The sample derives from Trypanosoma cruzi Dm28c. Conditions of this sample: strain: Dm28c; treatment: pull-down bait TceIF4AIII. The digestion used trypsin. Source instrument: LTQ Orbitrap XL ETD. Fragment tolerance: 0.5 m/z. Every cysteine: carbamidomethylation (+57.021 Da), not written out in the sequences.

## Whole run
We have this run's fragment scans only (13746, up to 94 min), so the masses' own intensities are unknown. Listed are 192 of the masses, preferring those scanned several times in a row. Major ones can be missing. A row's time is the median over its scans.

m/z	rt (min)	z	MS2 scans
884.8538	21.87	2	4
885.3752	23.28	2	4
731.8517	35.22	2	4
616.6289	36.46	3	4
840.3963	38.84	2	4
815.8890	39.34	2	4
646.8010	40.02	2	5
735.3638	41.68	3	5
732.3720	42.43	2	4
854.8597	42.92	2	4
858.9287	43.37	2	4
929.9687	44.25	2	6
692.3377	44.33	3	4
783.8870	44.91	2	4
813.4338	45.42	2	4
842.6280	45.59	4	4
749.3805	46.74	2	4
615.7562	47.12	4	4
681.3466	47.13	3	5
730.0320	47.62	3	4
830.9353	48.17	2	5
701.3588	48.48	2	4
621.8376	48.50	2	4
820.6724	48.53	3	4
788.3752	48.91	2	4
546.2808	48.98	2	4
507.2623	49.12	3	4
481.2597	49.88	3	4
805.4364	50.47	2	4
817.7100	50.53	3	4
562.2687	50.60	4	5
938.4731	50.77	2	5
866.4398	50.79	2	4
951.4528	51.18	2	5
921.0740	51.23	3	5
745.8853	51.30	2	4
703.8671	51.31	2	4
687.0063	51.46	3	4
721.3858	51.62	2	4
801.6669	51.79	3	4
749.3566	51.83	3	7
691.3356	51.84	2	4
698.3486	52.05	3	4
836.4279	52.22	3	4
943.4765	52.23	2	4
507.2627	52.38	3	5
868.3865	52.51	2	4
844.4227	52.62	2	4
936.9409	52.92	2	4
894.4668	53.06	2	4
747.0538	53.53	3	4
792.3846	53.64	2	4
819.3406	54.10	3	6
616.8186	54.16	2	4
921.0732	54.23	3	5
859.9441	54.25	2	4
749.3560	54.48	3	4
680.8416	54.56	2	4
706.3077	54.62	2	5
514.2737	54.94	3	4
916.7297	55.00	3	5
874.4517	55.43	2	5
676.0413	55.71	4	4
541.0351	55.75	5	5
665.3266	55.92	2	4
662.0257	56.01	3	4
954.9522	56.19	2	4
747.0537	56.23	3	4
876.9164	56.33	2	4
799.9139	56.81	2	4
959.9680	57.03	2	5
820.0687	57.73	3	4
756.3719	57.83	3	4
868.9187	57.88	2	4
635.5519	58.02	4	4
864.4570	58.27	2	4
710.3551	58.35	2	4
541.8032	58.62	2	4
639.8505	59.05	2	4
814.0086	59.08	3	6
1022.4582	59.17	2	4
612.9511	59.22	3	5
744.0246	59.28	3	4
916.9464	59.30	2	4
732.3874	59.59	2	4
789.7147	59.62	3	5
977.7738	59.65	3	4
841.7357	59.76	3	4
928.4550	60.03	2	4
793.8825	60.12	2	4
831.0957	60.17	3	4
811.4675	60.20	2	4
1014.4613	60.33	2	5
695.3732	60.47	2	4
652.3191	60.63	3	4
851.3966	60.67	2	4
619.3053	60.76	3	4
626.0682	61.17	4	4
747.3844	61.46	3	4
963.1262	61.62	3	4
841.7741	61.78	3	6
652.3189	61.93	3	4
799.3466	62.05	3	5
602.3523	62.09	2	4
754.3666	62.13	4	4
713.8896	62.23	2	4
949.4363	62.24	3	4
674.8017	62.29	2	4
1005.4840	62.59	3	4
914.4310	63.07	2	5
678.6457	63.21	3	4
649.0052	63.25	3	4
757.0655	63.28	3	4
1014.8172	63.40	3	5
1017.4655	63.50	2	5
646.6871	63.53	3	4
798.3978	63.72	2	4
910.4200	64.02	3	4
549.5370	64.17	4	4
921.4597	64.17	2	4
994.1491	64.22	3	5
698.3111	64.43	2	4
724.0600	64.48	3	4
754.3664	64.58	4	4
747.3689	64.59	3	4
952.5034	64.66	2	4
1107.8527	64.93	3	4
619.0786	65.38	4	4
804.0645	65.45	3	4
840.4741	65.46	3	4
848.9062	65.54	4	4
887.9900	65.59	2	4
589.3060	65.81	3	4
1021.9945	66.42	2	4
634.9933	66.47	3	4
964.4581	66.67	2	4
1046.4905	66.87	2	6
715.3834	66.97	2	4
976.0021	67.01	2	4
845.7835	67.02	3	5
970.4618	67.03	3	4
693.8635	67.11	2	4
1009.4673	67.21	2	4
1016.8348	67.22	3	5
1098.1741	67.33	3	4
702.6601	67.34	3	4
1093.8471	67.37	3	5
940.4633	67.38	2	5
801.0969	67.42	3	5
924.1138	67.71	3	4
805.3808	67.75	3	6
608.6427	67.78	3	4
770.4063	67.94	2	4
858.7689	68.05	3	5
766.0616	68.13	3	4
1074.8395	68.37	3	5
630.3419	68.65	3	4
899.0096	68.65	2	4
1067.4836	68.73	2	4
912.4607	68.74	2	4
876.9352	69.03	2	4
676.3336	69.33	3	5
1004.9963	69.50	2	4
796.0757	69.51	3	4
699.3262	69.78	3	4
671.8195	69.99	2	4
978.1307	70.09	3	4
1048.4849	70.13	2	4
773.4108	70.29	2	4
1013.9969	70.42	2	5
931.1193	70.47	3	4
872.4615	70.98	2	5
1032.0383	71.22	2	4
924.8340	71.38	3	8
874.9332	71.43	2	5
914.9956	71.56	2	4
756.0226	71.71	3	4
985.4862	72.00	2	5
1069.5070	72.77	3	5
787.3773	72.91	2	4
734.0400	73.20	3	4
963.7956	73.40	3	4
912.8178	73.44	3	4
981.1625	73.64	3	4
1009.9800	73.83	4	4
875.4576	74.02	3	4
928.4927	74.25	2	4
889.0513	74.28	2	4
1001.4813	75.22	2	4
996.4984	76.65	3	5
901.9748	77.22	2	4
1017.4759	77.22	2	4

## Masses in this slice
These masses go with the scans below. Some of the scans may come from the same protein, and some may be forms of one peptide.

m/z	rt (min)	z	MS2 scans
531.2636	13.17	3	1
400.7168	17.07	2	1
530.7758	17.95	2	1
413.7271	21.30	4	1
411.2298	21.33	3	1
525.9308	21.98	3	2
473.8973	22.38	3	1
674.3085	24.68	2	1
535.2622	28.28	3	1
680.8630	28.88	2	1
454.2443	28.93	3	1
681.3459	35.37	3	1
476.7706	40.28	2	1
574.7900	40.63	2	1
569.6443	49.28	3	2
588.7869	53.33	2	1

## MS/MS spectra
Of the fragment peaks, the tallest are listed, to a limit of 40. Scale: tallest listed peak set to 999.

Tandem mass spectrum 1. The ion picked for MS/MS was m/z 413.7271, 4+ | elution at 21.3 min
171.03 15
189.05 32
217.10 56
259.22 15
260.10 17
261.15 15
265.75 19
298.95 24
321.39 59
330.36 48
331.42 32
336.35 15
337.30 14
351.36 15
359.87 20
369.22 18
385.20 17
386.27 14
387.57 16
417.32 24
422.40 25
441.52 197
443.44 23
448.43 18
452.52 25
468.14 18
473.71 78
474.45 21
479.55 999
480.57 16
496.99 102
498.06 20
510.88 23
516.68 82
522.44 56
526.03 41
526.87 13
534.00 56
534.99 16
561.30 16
Putative peptide: SENGGSKPSIARPVPR [0.98]
Source protein: NTF2 domain-containing protein (C3747_271g40, A0A2V2VFX3)
Peak assignments:
171.03 15 none
189.05 32 a2+
217.10 56 b2+
259.22 15 none
260.10 17 none
261.15 15 none
265.75 19 none
298.95 24 none
321.39 59 none
330.36 48 none
331.42 32 none
336.35 15 none
337.30 14 none
351.36 15 none
359.87 20 none
369.22 18 none
385.20 17 none
386.27 14 none
387.57 16 none
417.32 24 none
422.40 25 none
441.52 197 y13+++
443.44 23 none
448.43 18 none
452.52 25 none
468.14 18 none
473.71 78 none
474.45 21 none
479.55 999 b10++ or y14+++
480.57 16 none
496.99 102 y9++
498.06 20 none
510.88 23 none
516.68 82 y15-H2O+++ or y15-NH3+++
522.44 56 none
526.03 41 none
526.87 13 none
534.00 56 none
534.99 16 none
561.30 16 none

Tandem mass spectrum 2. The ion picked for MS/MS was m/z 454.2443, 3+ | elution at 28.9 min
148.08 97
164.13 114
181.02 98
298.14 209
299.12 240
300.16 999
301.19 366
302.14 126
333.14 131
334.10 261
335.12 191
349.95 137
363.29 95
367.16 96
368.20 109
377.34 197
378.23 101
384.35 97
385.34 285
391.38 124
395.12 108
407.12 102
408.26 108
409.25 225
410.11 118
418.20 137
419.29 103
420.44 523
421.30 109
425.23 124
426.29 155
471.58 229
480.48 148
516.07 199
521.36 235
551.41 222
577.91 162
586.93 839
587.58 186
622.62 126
Putative peptide: VAAAATAAAAATGSTR [0.90]
Source protein: NTF2 domain-containing protein (C3747_271g40, A0A2V2VFX3)
Peak assignments:
148.08 97 none
164.13 114 none
181.02 98 none
298.14 209 none
299.12 240 none
300.16 999 none
301.19 366 none
302.14 126 none
333.14 131 none
334.10 261 none
335.12 191 none
349.95 137 b9++
363.29 95 y3+
367.16 96 none
368.20 109 none
377.34 197 none
378.23 101 none
384.35 97 b5+
385.34 285 b10++
391.38 124 none
395.12 108 none
407.12 102 none
408.26 108 none
409.25 225 none
410.11 118 none
418.20 137 none
419.29 103 none
420.44 523 y4+ or b11++
421.30 109 none
425.23 124 none
426.29 155 none
471.58 229 b12++
480.48 148 none
516.07 199 none
521.36 235 y5+
551.41 222 none
577.91 162 none
586.93 839 y14-H2O++
587.58 186 none
622.62 126 none

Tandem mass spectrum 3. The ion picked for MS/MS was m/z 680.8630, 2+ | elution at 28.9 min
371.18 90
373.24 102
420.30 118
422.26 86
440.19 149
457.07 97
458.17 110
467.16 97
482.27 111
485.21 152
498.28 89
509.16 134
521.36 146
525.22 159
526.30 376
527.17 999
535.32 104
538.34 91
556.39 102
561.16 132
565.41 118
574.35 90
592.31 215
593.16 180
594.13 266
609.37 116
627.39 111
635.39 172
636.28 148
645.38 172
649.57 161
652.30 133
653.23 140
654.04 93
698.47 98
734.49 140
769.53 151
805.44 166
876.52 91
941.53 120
Putative peptide: VAAAATAAAAATGSTR [0.99]
Source protein: NTF2 domain-containing protein (C3747_271g40, A0A2V2VFX3)
Peak assignments:
371.18 90 none
373.24 102 none
420.30 118 y4+
422.26 86 none
440.19 149 none
457.07 97 none
458.17 110 none
467.16 97 none
482.27 111 none
485.21 152 b6+
498.28 89 none
509.16 134 none
521.36 146 y5+
525.22 159 none
526.30 376 none
527.17 999 none
535.32 104 none
538.34 91 b7-H2O+
556.39 102 b7+
561.16 132 none
565.41 118 none
574.35 90 y6-H2O+
592.31 215 y6+
593.16 180 none
594.13 266 none
609.37 116 b8-H2O+
627.39 111 b8+
635.39 172 none
636.28 148 none
645.38 172 y7-H2O+
649.57 161 none
652.30 133 none
653.23 140 none
654.04 93 none
698.47 98 b9+
734.49 140 y8+
769.53 151 b10+
805.44 166 y9+
876.52 91 y10+
941.53 120 b12+

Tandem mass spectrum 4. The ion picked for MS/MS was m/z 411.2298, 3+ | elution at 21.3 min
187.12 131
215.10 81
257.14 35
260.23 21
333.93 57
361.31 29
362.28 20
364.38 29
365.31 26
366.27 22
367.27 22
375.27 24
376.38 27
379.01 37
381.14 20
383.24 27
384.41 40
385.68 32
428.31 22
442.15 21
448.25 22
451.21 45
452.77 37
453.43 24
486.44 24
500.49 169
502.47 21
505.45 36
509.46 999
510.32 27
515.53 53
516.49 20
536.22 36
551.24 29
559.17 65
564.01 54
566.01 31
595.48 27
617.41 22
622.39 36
Putative peptide: TLIRNEGSVSR [0.99]
Source protein: NTF2 domain-containing protein (C3747_271g40, A0A2V2VFX3)
Peak assignments:
187.12 131 a2+
215.10 81 b2+
257.14 35 none
260.23 21 none
333.93 57 none
361.31 29 y3+
362.28 20 none
364.38 29 none
365.31 26 none
366.27 22 none
367.27 22 none
375.27 24 none
376.38 27 none
379.01 37 none
381.14 20 none
383.24 27 none
384.41 40 none
385.68 32 none
428.31 22 none
442.15 21 none
448.25 22 y4+
451.21 45 none
452.77 37 none
453.43 24 none
486.44 24 none
500.49 169 y9-H2O++
502.47 21 none
505.45 36 y5+
509.46 999 y9++
510.32 27 none
515.53 53 none
516.49 20 none
536.22 36 none
551.24 29 none
559.17 65 none
564.01 54 none
566.01 31 none
595.48 27 none
617.41 22 none
622.39 36 none

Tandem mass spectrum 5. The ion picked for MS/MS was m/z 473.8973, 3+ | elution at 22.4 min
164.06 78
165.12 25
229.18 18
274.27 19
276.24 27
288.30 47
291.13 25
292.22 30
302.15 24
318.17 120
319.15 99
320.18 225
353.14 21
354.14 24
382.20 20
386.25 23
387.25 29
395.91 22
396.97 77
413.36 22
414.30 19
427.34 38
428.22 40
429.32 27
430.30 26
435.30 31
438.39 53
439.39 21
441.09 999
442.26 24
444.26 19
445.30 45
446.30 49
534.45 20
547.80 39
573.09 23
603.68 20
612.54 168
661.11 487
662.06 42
Putative peptide: VPEETAMKEETR [0.99]
Source protein: NTF2 domain-containing protein (C3747_271g40, A0A2V2VFX3)
Peak assignments:
164.06 78 none
165.12 25 none
229.18 18 none
274.27 19 none
276.24 27 y2+
288.30 47 none
291.13 25 none
292.22 30 none
302.15 24 none
318.17 120 none
319.15 99 none
320.18 225 none
353.14 21 none
354.14 24 none
382.20 20 none
386.25 23 none
387.25 29 y3-H2O+
395.91 22 none
396.97 77 none
413.36 22 none
414.30 19 none
427.34 38 none
428.22 40 none
429.32 27 none
430.30 26 none
435.30 31 none
438.39 53 none
439.39 21 none
441.09 999 y11+++
442.26 24 none
444.26 19 none
445.30 45 none
446.30 49 none
534.45 20 none
547.80 39 y9++
573.09 23 none
603.68 20 none
612.54 168 y10++
661.11 487 y11++
662.06 42 none

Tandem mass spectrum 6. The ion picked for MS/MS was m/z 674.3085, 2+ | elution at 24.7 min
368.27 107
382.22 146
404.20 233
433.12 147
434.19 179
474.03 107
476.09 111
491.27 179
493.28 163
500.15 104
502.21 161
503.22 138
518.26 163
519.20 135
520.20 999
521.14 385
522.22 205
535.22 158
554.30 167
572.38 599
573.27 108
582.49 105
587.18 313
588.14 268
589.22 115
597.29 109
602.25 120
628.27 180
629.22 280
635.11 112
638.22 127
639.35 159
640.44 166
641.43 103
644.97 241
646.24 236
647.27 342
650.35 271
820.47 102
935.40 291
Putative peptide: AGANVDAVDGSSER [0.70] / something unlisted [0.30]
Source protein: Uncharacterized protein (TCDM_10376, V5B320), if the peptide is right
Peak assignments:
368.27 107 none
382.22 146 none
404.20 233 none
433.12 147 none
434.19 179 none
474.03 107 none
476.09 111 none
491.27 179 none
493.28 163 none
500.15 104 a6+
502.21 161 none
503.22 138 none
518.26 163 none
519.20 135 none
520.20 999 none
521.14 385 none
522.22 205 none
535.22 158 y5+
554.30 167 none
572.38 599 none
573.27 108 none
582.49 105 none
587.18 313 none
588.14 268 none
589.22 115 none
597.29 109 none
602.25 120 none
628.27 180 none
629.22 280 none
635.11 112 none
638.22 127 none
639.35 159 none
640.44 166 none
641.43 103 none
644.97 241 none
646.24 236 none
647.27 342 none
650.35 271 y6+
820.47 102 y8+
935.40 291 y9+

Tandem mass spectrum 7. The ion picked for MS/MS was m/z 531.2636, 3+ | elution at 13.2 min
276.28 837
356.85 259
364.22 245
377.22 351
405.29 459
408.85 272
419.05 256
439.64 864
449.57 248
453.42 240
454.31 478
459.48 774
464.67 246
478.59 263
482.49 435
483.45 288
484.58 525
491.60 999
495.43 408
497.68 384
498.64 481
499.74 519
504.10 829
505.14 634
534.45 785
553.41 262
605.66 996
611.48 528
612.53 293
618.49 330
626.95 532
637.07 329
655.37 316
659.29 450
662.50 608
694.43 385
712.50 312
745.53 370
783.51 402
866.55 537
Putative peptide: RVPEETAM[+15.9949]KEETR [0.99]
Source protein: NTF2 domain-containing protein (C3747_271g40, A0A2V2VFX3)
Peak assignments:
276.28 837 y2+
356.85 259 b6++
364.22 245 none
377.22 351 none
405.29 459 y3+ or y6++
408.85 272 none
419.05 256 none
439.64 864 none
449.57 248 none
453.42 240 none
454.31 478 none
459.48 774 none
464.67 246 none
478.59 263 none
482.49 435 b4+
483.45 288 none
484.58 525 none
491.60 999 y8++
495.43 408 none
497.68 384 none
498.64 481 none
499.74 519 none
504.10 829 none
505.14 634 none
534.45 785 y4+
553.41 262 none
605.66 996 none
611.48 528 b5+
612.53 293 none
618.49 330 none
626.95 532 none
637.07 329 none
655.37 316 none
659.29 450 b11++
662.50 608 y5+
694.43 385 none
712.50 312 b6+
745.53 370 none
783.51 402 b7+
866.55 537 none

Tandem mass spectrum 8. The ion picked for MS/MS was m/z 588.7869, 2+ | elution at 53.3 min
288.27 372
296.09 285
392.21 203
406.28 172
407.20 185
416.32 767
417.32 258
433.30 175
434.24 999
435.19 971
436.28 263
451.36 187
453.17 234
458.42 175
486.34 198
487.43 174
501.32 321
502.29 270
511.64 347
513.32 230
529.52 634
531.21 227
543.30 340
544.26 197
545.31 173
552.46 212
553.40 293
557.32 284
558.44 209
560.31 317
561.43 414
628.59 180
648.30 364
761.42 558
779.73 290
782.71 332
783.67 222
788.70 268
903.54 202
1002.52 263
Putative peptide: SS[+27.9949]ADCVLQLR [0.50] / [+27.9949]-SSADCVLQLR [0.20] / S[+27.9949]SADCVLQLR [0.10] / something unlisted [0.20]
Source protein: NTF2 domain-containing protein (C3747_271g40, A0A2V2VFX3)
Peak assignments for the leading candidate:
288.27 372 y2+
296.09 285 none
392.21 203 none
406.28 172 none
407.20 185 none
416.32 767 y3+
417.32 258 y3+ iso1
433.30 175 none
434.24 999 none
435.19 971 none
436.28 263 none
451.36 187 none
453.17 234 none
458.42 175 none
486.34 198 none
487.43 174 none
501.32 321 none
502.29 270 none
511.64 347 none
513.32 230 none
529.52 634 y4+
531.21 227 b5-H2O+
543.30 340 none
544.26 197 none
545.31 173 none
552.46 212 none
553.40 293 none
557.32 284 none
558.44 209 none
560.31 317 none
561.43 414 none
628.59 180 y5+
648.30 364 b6+
761.42 558 b7+
779.73 290 none
782.71 332 none
783.67 222 none
788.70 268 none
903.54 202 y7+
1002.52 263 b9+

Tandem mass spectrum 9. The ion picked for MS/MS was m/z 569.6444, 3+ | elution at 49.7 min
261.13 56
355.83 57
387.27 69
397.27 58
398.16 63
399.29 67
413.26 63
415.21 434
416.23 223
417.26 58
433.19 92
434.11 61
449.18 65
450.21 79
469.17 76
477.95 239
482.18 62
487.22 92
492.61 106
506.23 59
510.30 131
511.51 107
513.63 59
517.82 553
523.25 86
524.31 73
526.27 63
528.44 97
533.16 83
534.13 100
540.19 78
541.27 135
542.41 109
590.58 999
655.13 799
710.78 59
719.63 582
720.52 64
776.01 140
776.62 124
Putative peptide: GVLEEGPAPQSTRPLR [0.99]
Source protein: NTF2 domain-containing protein (C3747_271g40, A0A2V2VFX3)
Peak assignments:
261.13 56 none
355.83 57 none
387.27 69 none
397.27 58 none
398.16 63 none
399.29 67 b4+
413.26 63 none
415.21 434 none
416.23 223 none
417.26 58 none
433.19 92 none
434.11 61 none
449.18 65 none
450.21 79 none
469.17 76 none
477.95 239 y8++
482.18 62 none
487.22 92 none
492.61 106 none
506.23 59 none
510.30 131 b5-H2O+
511.51 107 none
513.63 59 none
517.82 553 y14+++
523.25 86 y4-H2O+
524.31 73 none
526.27 63 none
528.44 97 b5+
533.16 83 b11++
534.13 100 none
540.19 78 none
541.27 135 y4+
542.41 109 none
590.58 999 y11++
655.13 799 y12++
710.78 59 none
719.63 582 y13++
720.52 64 none
776.01 140 y14++
776.62 124 none

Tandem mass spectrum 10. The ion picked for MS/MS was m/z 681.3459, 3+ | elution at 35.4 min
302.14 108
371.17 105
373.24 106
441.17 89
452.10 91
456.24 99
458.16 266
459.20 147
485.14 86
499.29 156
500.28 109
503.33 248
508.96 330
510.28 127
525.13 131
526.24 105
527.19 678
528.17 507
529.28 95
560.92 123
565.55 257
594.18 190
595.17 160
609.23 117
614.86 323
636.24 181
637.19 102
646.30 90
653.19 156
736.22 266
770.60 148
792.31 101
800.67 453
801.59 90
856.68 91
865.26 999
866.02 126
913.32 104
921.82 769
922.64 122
Putative peptide: AEIEENNIINRNEAVASR [0.99]
Source protein: NTF2 domain-containing protein (C3747_271g40, A0A2V2VFX3)
Peak assignments:
302.14 108 none
371.17 105 none
373.24 106 none
441.17 89 none
452.10 91 none
456.24 99 none
458.16 266 none
459.20 147 none
485.14 86 none
499.29 156 none
500.28 109 none
503.33 248 y5+
508.96 330 y9++
510.28 127 none
525.13 131 none
526.24 105 none
527.19 678 none
528.17 507 none
529.28 95 none
560.92 123 none
565.55 257 y10++
594.18 190 none
595.17 160 none
609.23 117 none
614.86 323 y16+++
636.24 181 none
637.19 102 none
646.30 90 none
653.19 156 none
736.22 266 y13++
770.60 148 b13++
792.31 101 none
800.67 453 y14++
801.59 90 none
856.68 91 none
865.26 999 y15++
866.02 126 none
913.32 104 b8+
921.82 769 y16++
922.64 122 none

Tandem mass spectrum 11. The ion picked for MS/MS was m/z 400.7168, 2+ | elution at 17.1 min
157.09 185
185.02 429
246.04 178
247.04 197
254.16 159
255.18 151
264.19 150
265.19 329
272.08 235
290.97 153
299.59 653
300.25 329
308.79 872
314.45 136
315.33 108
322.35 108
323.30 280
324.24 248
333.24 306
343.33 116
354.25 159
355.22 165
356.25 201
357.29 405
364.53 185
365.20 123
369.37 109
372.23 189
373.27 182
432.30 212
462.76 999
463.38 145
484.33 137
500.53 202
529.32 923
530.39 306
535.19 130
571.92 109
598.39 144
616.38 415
Putative peptide: SPSPVSAR [0.99]
Source protein: Uncharacterized protein (TCDM_01030, V5DS51)
Peak assignments:
157.09 185 a2+ or y1-H2O+
185.02 429 b2+
246.04 178 y2+
247.04 197 none
254.16 159 b3-H2O+
255.18 151 none
264.19 150 none
265.19 329 y5++
272.08 235 b3+
290.97 153 none
299.59 653 none
300.25 329 none
308.79 872 y6++
314.45 136 none
315.33 108 none
322.35 108 none
323.30 280 none
324.24 248 none
333.24 306 y3+
343.33 116 none
354.25 159 none
355.22 165 none
356.25 201 none
357.29 405 y7++
364.53 185 none
365.20 123 none
369.37 109 none
372.23 189 none
373.27 182 none
432.30 212 y4+
462.76 999 none
463.38 145 none
484.33 137 none
500.53 202 none
529.32 923 y5+
530.39 306 y5+ iso1
535.19 130 none
571.92 109 none
598.39 144 none
616.38 415 y6+

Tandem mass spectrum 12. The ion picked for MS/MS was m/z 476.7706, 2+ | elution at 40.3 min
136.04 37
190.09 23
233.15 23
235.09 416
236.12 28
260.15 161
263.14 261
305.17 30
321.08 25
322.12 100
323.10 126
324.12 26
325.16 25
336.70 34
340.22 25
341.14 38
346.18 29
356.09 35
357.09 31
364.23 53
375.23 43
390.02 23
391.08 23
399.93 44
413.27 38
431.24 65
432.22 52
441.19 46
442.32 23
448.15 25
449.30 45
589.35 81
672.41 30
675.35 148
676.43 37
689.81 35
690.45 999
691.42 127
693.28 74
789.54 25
Putative peptide: YVTLTDIK [0.99]
Source protein: NTF2 domain-containing protein (C3747_271g40, A0A2V2VFX3)
Peak assignments:
136.04 37 none
190.09 23 none
233.15 23 none
235.09 416 a2+
236.12 28 none
260.15 161 y2+
263.14 261 b2+
305.17 30 none
321.08 25 none
322.12 100 none
323.10 126 none
324.12 26 none
325.16 25 none
336.70 34 none
340.22 25 none
341.14 38 none
346.18 29 b3-H2O+
356.09 35 none
357.09 31 none
364.23 53 b3+
375.23 43 y3+
390.02 23 none
391.08 23 none
399.93 44 none
413.27 38 none
431.24 65 none
432.22 52 none
441.19 46 none
442.32 23 none
448.15 25 none
449.30 45 a4+
589.35 81 y5+
672.41 30 y6-H2O+
675.35 148 b6-H2O+
676.43 37 b6-H2O+ iso1
689.81 35 none
690.45 999 y6+
691.42 127 y6+ iso1
693.28 74 b6+
789.54 25 y7+

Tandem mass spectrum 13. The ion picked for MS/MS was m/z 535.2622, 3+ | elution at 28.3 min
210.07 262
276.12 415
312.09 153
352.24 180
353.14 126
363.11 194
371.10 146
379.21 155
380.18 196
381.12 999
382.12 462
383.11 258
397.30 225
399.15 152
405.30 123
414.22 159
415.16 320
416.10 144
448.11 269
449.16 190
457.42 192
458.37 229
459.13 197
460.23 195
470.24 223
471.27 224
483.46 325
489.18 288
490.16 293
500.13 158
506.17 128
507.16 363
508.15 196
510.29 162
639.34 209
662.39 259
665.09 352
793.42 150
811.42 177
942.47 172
Against scan 7, this peptide measures about 12.00 Da heavier. Recurring here: that scan's y2+ and y5+. Shifted by that mass, divided by the ion's charge: scan 7's b11++ to 665.09.
Putative peptide: [+27.9949]-RVPEETAMKEETR [0.85] / something unlisted [0.15]
Source protein: NTF2 domain-containing protein (C3747_271g40, A0A2V2VFX3)
Peak assignments:
210.07 262 none
276.12 415 y2+
312.09 153 none
352.24 180 none
353.14 126 none
363.11 194 b3-H2O+
371.10 146 b6++
379.21 155 none
380.18 196 none
381.12 999 b3+
382.12 462 none
383.11 258 none
397.30 225 y6++ or b7-H2O++
399.15 152 none
405.30 123 y3+
414.22 159 none
415.16 320 none
416.10 144 none
448.11 269 none
449.16 190 none
457.42 192 none
458.37 229 none
459.13 197 none
460.23 195 none
470.24 223 none
471.27 224 none
483.46 325 y8++
489.18 288 none
490.16 293 none
500.13 158 none
506.17 128 none
507.16 363 none
508.15 196 none
510.29 162 b4+
639.34 209 b5+
662.39 259 y5+
665.09 352 b11++
793.42 150 y6+
811.42 177 b7+
942.47 172 b8+

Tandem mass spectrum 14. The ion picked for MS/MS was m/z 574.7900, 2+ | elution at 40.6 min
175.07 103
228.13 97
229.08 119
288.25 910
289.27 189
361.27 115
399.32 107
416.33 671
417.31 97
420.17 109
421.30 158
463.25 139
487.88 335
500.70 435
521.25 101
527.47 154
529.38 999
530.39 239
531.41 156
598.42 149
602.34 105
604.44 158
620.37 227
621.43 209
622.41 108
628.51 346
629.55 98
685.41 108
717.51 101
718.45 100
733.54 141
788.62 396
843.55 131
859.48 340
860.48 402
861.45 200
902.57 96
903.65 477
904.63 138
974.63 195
Putative peptide: SSADCVLQLR [0.99]
Source protein: NTF2 domain-containing protein (C3747_271g40, A0A2V2VFX3)
Peak assignments:
175.07 103 b2+ or y1+
228.13 97 b3-H2O+
229.08 119 none
288.25 910 y2+
289.27 189 none
361.27 115 b4+
399.32 107 y3-NH3+
416.33 671 y3+
417.31 97 y3+ iso1
420.17 109 none
421.30 158 none
463.25 139 none
487.88 335 y8++
500.70 435 none
521.25 101 b5+
527.47 154 none
529.38 999 y4+
530.39 239 y4+ iso1
531.41 156 none
598.42 149 none
602.34 105 b6-H2O+
604.44 158 none
620.37 227 b6+
621.43 209 none
622.41 108 none
628.51 346 y5+
629.55 98 y5+ iso1
685.41 108 none
717.51 101 none
718.45 100 none
733.54 141 b7+
788.62 396 y6+
843.55 131 b8-H2O+
859.48 340 none
860.48 402 none
861.45 200 none
902.57 96 none
903.65 477 y7+
904.63 138 y7+ iso1
974.63 195 y8+ or b9+

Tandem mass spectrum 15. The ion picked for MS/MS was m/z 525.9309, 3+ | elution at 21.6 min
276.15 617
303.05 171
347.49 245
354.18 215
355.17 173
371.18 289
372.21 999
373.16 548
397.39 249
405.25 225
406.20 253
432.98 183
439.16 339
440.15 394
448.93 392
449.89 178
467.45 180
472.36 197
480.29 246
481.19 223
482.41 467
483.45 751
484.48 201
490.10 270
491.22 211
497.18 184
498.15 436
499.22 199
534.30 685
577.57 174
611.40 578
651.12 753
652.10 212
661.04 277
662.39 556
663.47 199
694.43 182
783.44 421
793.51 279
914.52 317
Compared with scan 7, the neutral mass is about 16.00 Da lighter. Shared peaks include that scan's b4+, b5+, b7+, y2+, y4+ and y5+. Moved by the same mass, divided by the ion's charge: scan 7's b11++ to 651.12, y8++ to 483.45.
Putative peptide: RVPEETAMKEETR [0.99]
Source protein: NTF2 domain-containing protein (C3747_271g40, A0A2V2VFX3)
Peak assignments:
276.15 617 y2+
303.05 171 none
347.49 245 none
354.18 215 none
355.17 173 none
371.18 289 none
372.21 999 none
373.16 548 none
397.39 249 y6++
405.25 225 y3+
406.20 253 none
432.98 183 y7++
439.16 339 none
440.15 394 none
448.93 392 b8-H2O++
449.89 178 none
467.45 180 none
472.36 197 none
480.29 246 none
481.19 223 none
482.41 467 b4+
483.45 751 y8++
484.48 201 none
490.10 270 none
491.22 211 none
497.18 184 none
498.15 436 none
499.22 199 none
534.30 685 y4+
577.57 174 b10-H2O++
611.40 578 b5+
651.12 753 b11++
652.10 212 none
661.04 277 y11++
662.39 556 y5+
663.47 199 y5+ iso1
694.43 182 b6-H2O+
783.44 421 b7+
793.51 279 y6+
914.52 317 b8+

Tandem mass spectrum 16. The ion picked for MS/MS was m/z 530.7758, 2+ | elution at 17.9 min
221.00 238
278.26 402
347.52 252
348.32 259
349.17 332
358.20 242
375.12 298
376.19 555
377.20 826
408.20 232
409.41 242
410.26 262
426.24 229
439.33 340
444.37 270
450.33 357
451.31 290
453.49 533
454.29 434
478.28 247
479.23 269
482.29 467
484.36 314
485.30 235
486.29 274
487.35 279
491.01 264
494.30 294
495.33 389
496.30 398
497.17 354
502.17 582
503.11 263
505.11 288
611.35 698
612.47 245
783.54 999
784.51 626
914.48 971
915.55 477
Against scan 15, the neutral mass is about 515.23 Da lighter. The peaks in common include scan 15's b4+, b5+, b7+ and b8+. Shifted by that mass: that scan's y6+ to 278.26 (y2+ here).
Putative peptide: RVPEETAMK [0.99]
Source protein: NTF2 domain-containing protein (C3747_271g40, A0A2V2VFX3)
Peak assignments:
221.00 238 none
278.26 402 y2+
347.52 252 none
348.32 259 none
349.17 332 y3+
358.20 242 none
375.12 298 none
376.19 555 none
377.20 826 none
408.20 232 none
409.41 242 none
410.26 262 none
426.24 229 none
439.33 340 none
444.37 270 none
450.33 357 y4+
451.31 290 none
453.49 533 none
454.29 434 none
478.28 247 none
479.23 269 none
482.29 467 b4+
484.36 314 none
485.30 235 none
486.29 274 none
487.35 279 none
491.01 264 none
494.30 294 none
495.33 389 none
496.30 398 none
497.17 354 none
502.17 582 none
503.11 263 none
505.11 288 none
611.35 698 b5+
612.47 245 b5+ iso1
783.54 999 b7+
784.51 626 b7+ iso1
914.48 971 b8+
915.55 477 b8+ iso1

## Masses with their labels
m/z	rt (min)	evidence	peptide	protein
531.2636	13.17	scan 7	RVPEETAM[+15.9949]KEETR	NTF2 domain-containing protein (A0A2V2VFX3)
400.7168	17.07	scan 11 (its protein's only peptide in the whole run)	SPSPVSAR	Uncharacterized protein (V5DS51) (rests on one peptide)
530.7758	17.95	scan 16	RVPEETAMK	NTF2 domain-containing protein (A0A2V2VFX3)
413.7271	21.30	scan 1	SENGGSKPSIARPVPR	NTF2 domain-containing protein (A0A2V2VFX3)
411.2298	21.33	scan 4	TLIRNEGSVSR	NTF2 domain-containing protein (A0A2V2VFX3)
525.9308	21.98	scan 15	RVPEETAMKEETR	NTF2 domain-containing protein (A0A2V2VFX3)
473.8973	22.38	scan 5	VPEETAMKEETR	NTF2 domain-containing protein (A0A2V2VFX3)
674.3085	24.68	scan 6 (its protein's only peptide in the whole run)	AGANVDAVDGSSER (uncertain)	Uncharacterized protein (V5B320), if the peptide is right (rests on one peptide)
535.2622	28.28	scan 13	[+27.9949]-RVPEETAMKEETR	NTF2 domain-containing protein (A0A2V2VFX3)
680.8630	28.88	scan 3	VAAAATAAAAATGSTR	NTF2 domain-containing protein (A0A2V2VFX3)
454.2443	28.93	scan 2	VAAAATAAAAATGSTR	NTF2 domain-containing protein (A0A2V2VFX3)
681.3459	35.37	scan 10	AEIEENNIINRNEAVASR	NTF2 domain-containing protein (A0A2V2VFX3)
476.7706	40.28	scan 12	YVTLTDIK	NTF2 domain-containing protein (A0A2V2VFX3)
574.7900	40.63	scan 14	SSADCVLQLR	NTF2 domain-containing protein (A0A2V2VFX3)
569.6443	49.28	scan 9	GVLEEGPAPQSTRPLR	NTF2 domain-containing protein (A0A2V2VFX3)
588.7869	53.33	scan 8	SS[+27.9949]ADCVLQLR (site uncertain)	NTF2 domain-containing protein (A0A2V2VFX3)

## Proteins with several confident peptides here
- Scans 1, 2, 3, 4, 5, 7, 8, 9, 10, 12, 13, 14, 15 and 16: 10 peptides of NTF2 domain-containing protein (C3747_271g40, A0A2V2VFX3). These scans cover residues 250-260, 307-322, 334-349, 362-392, 400-415, 441-448 and 468-477 of its 504 residues.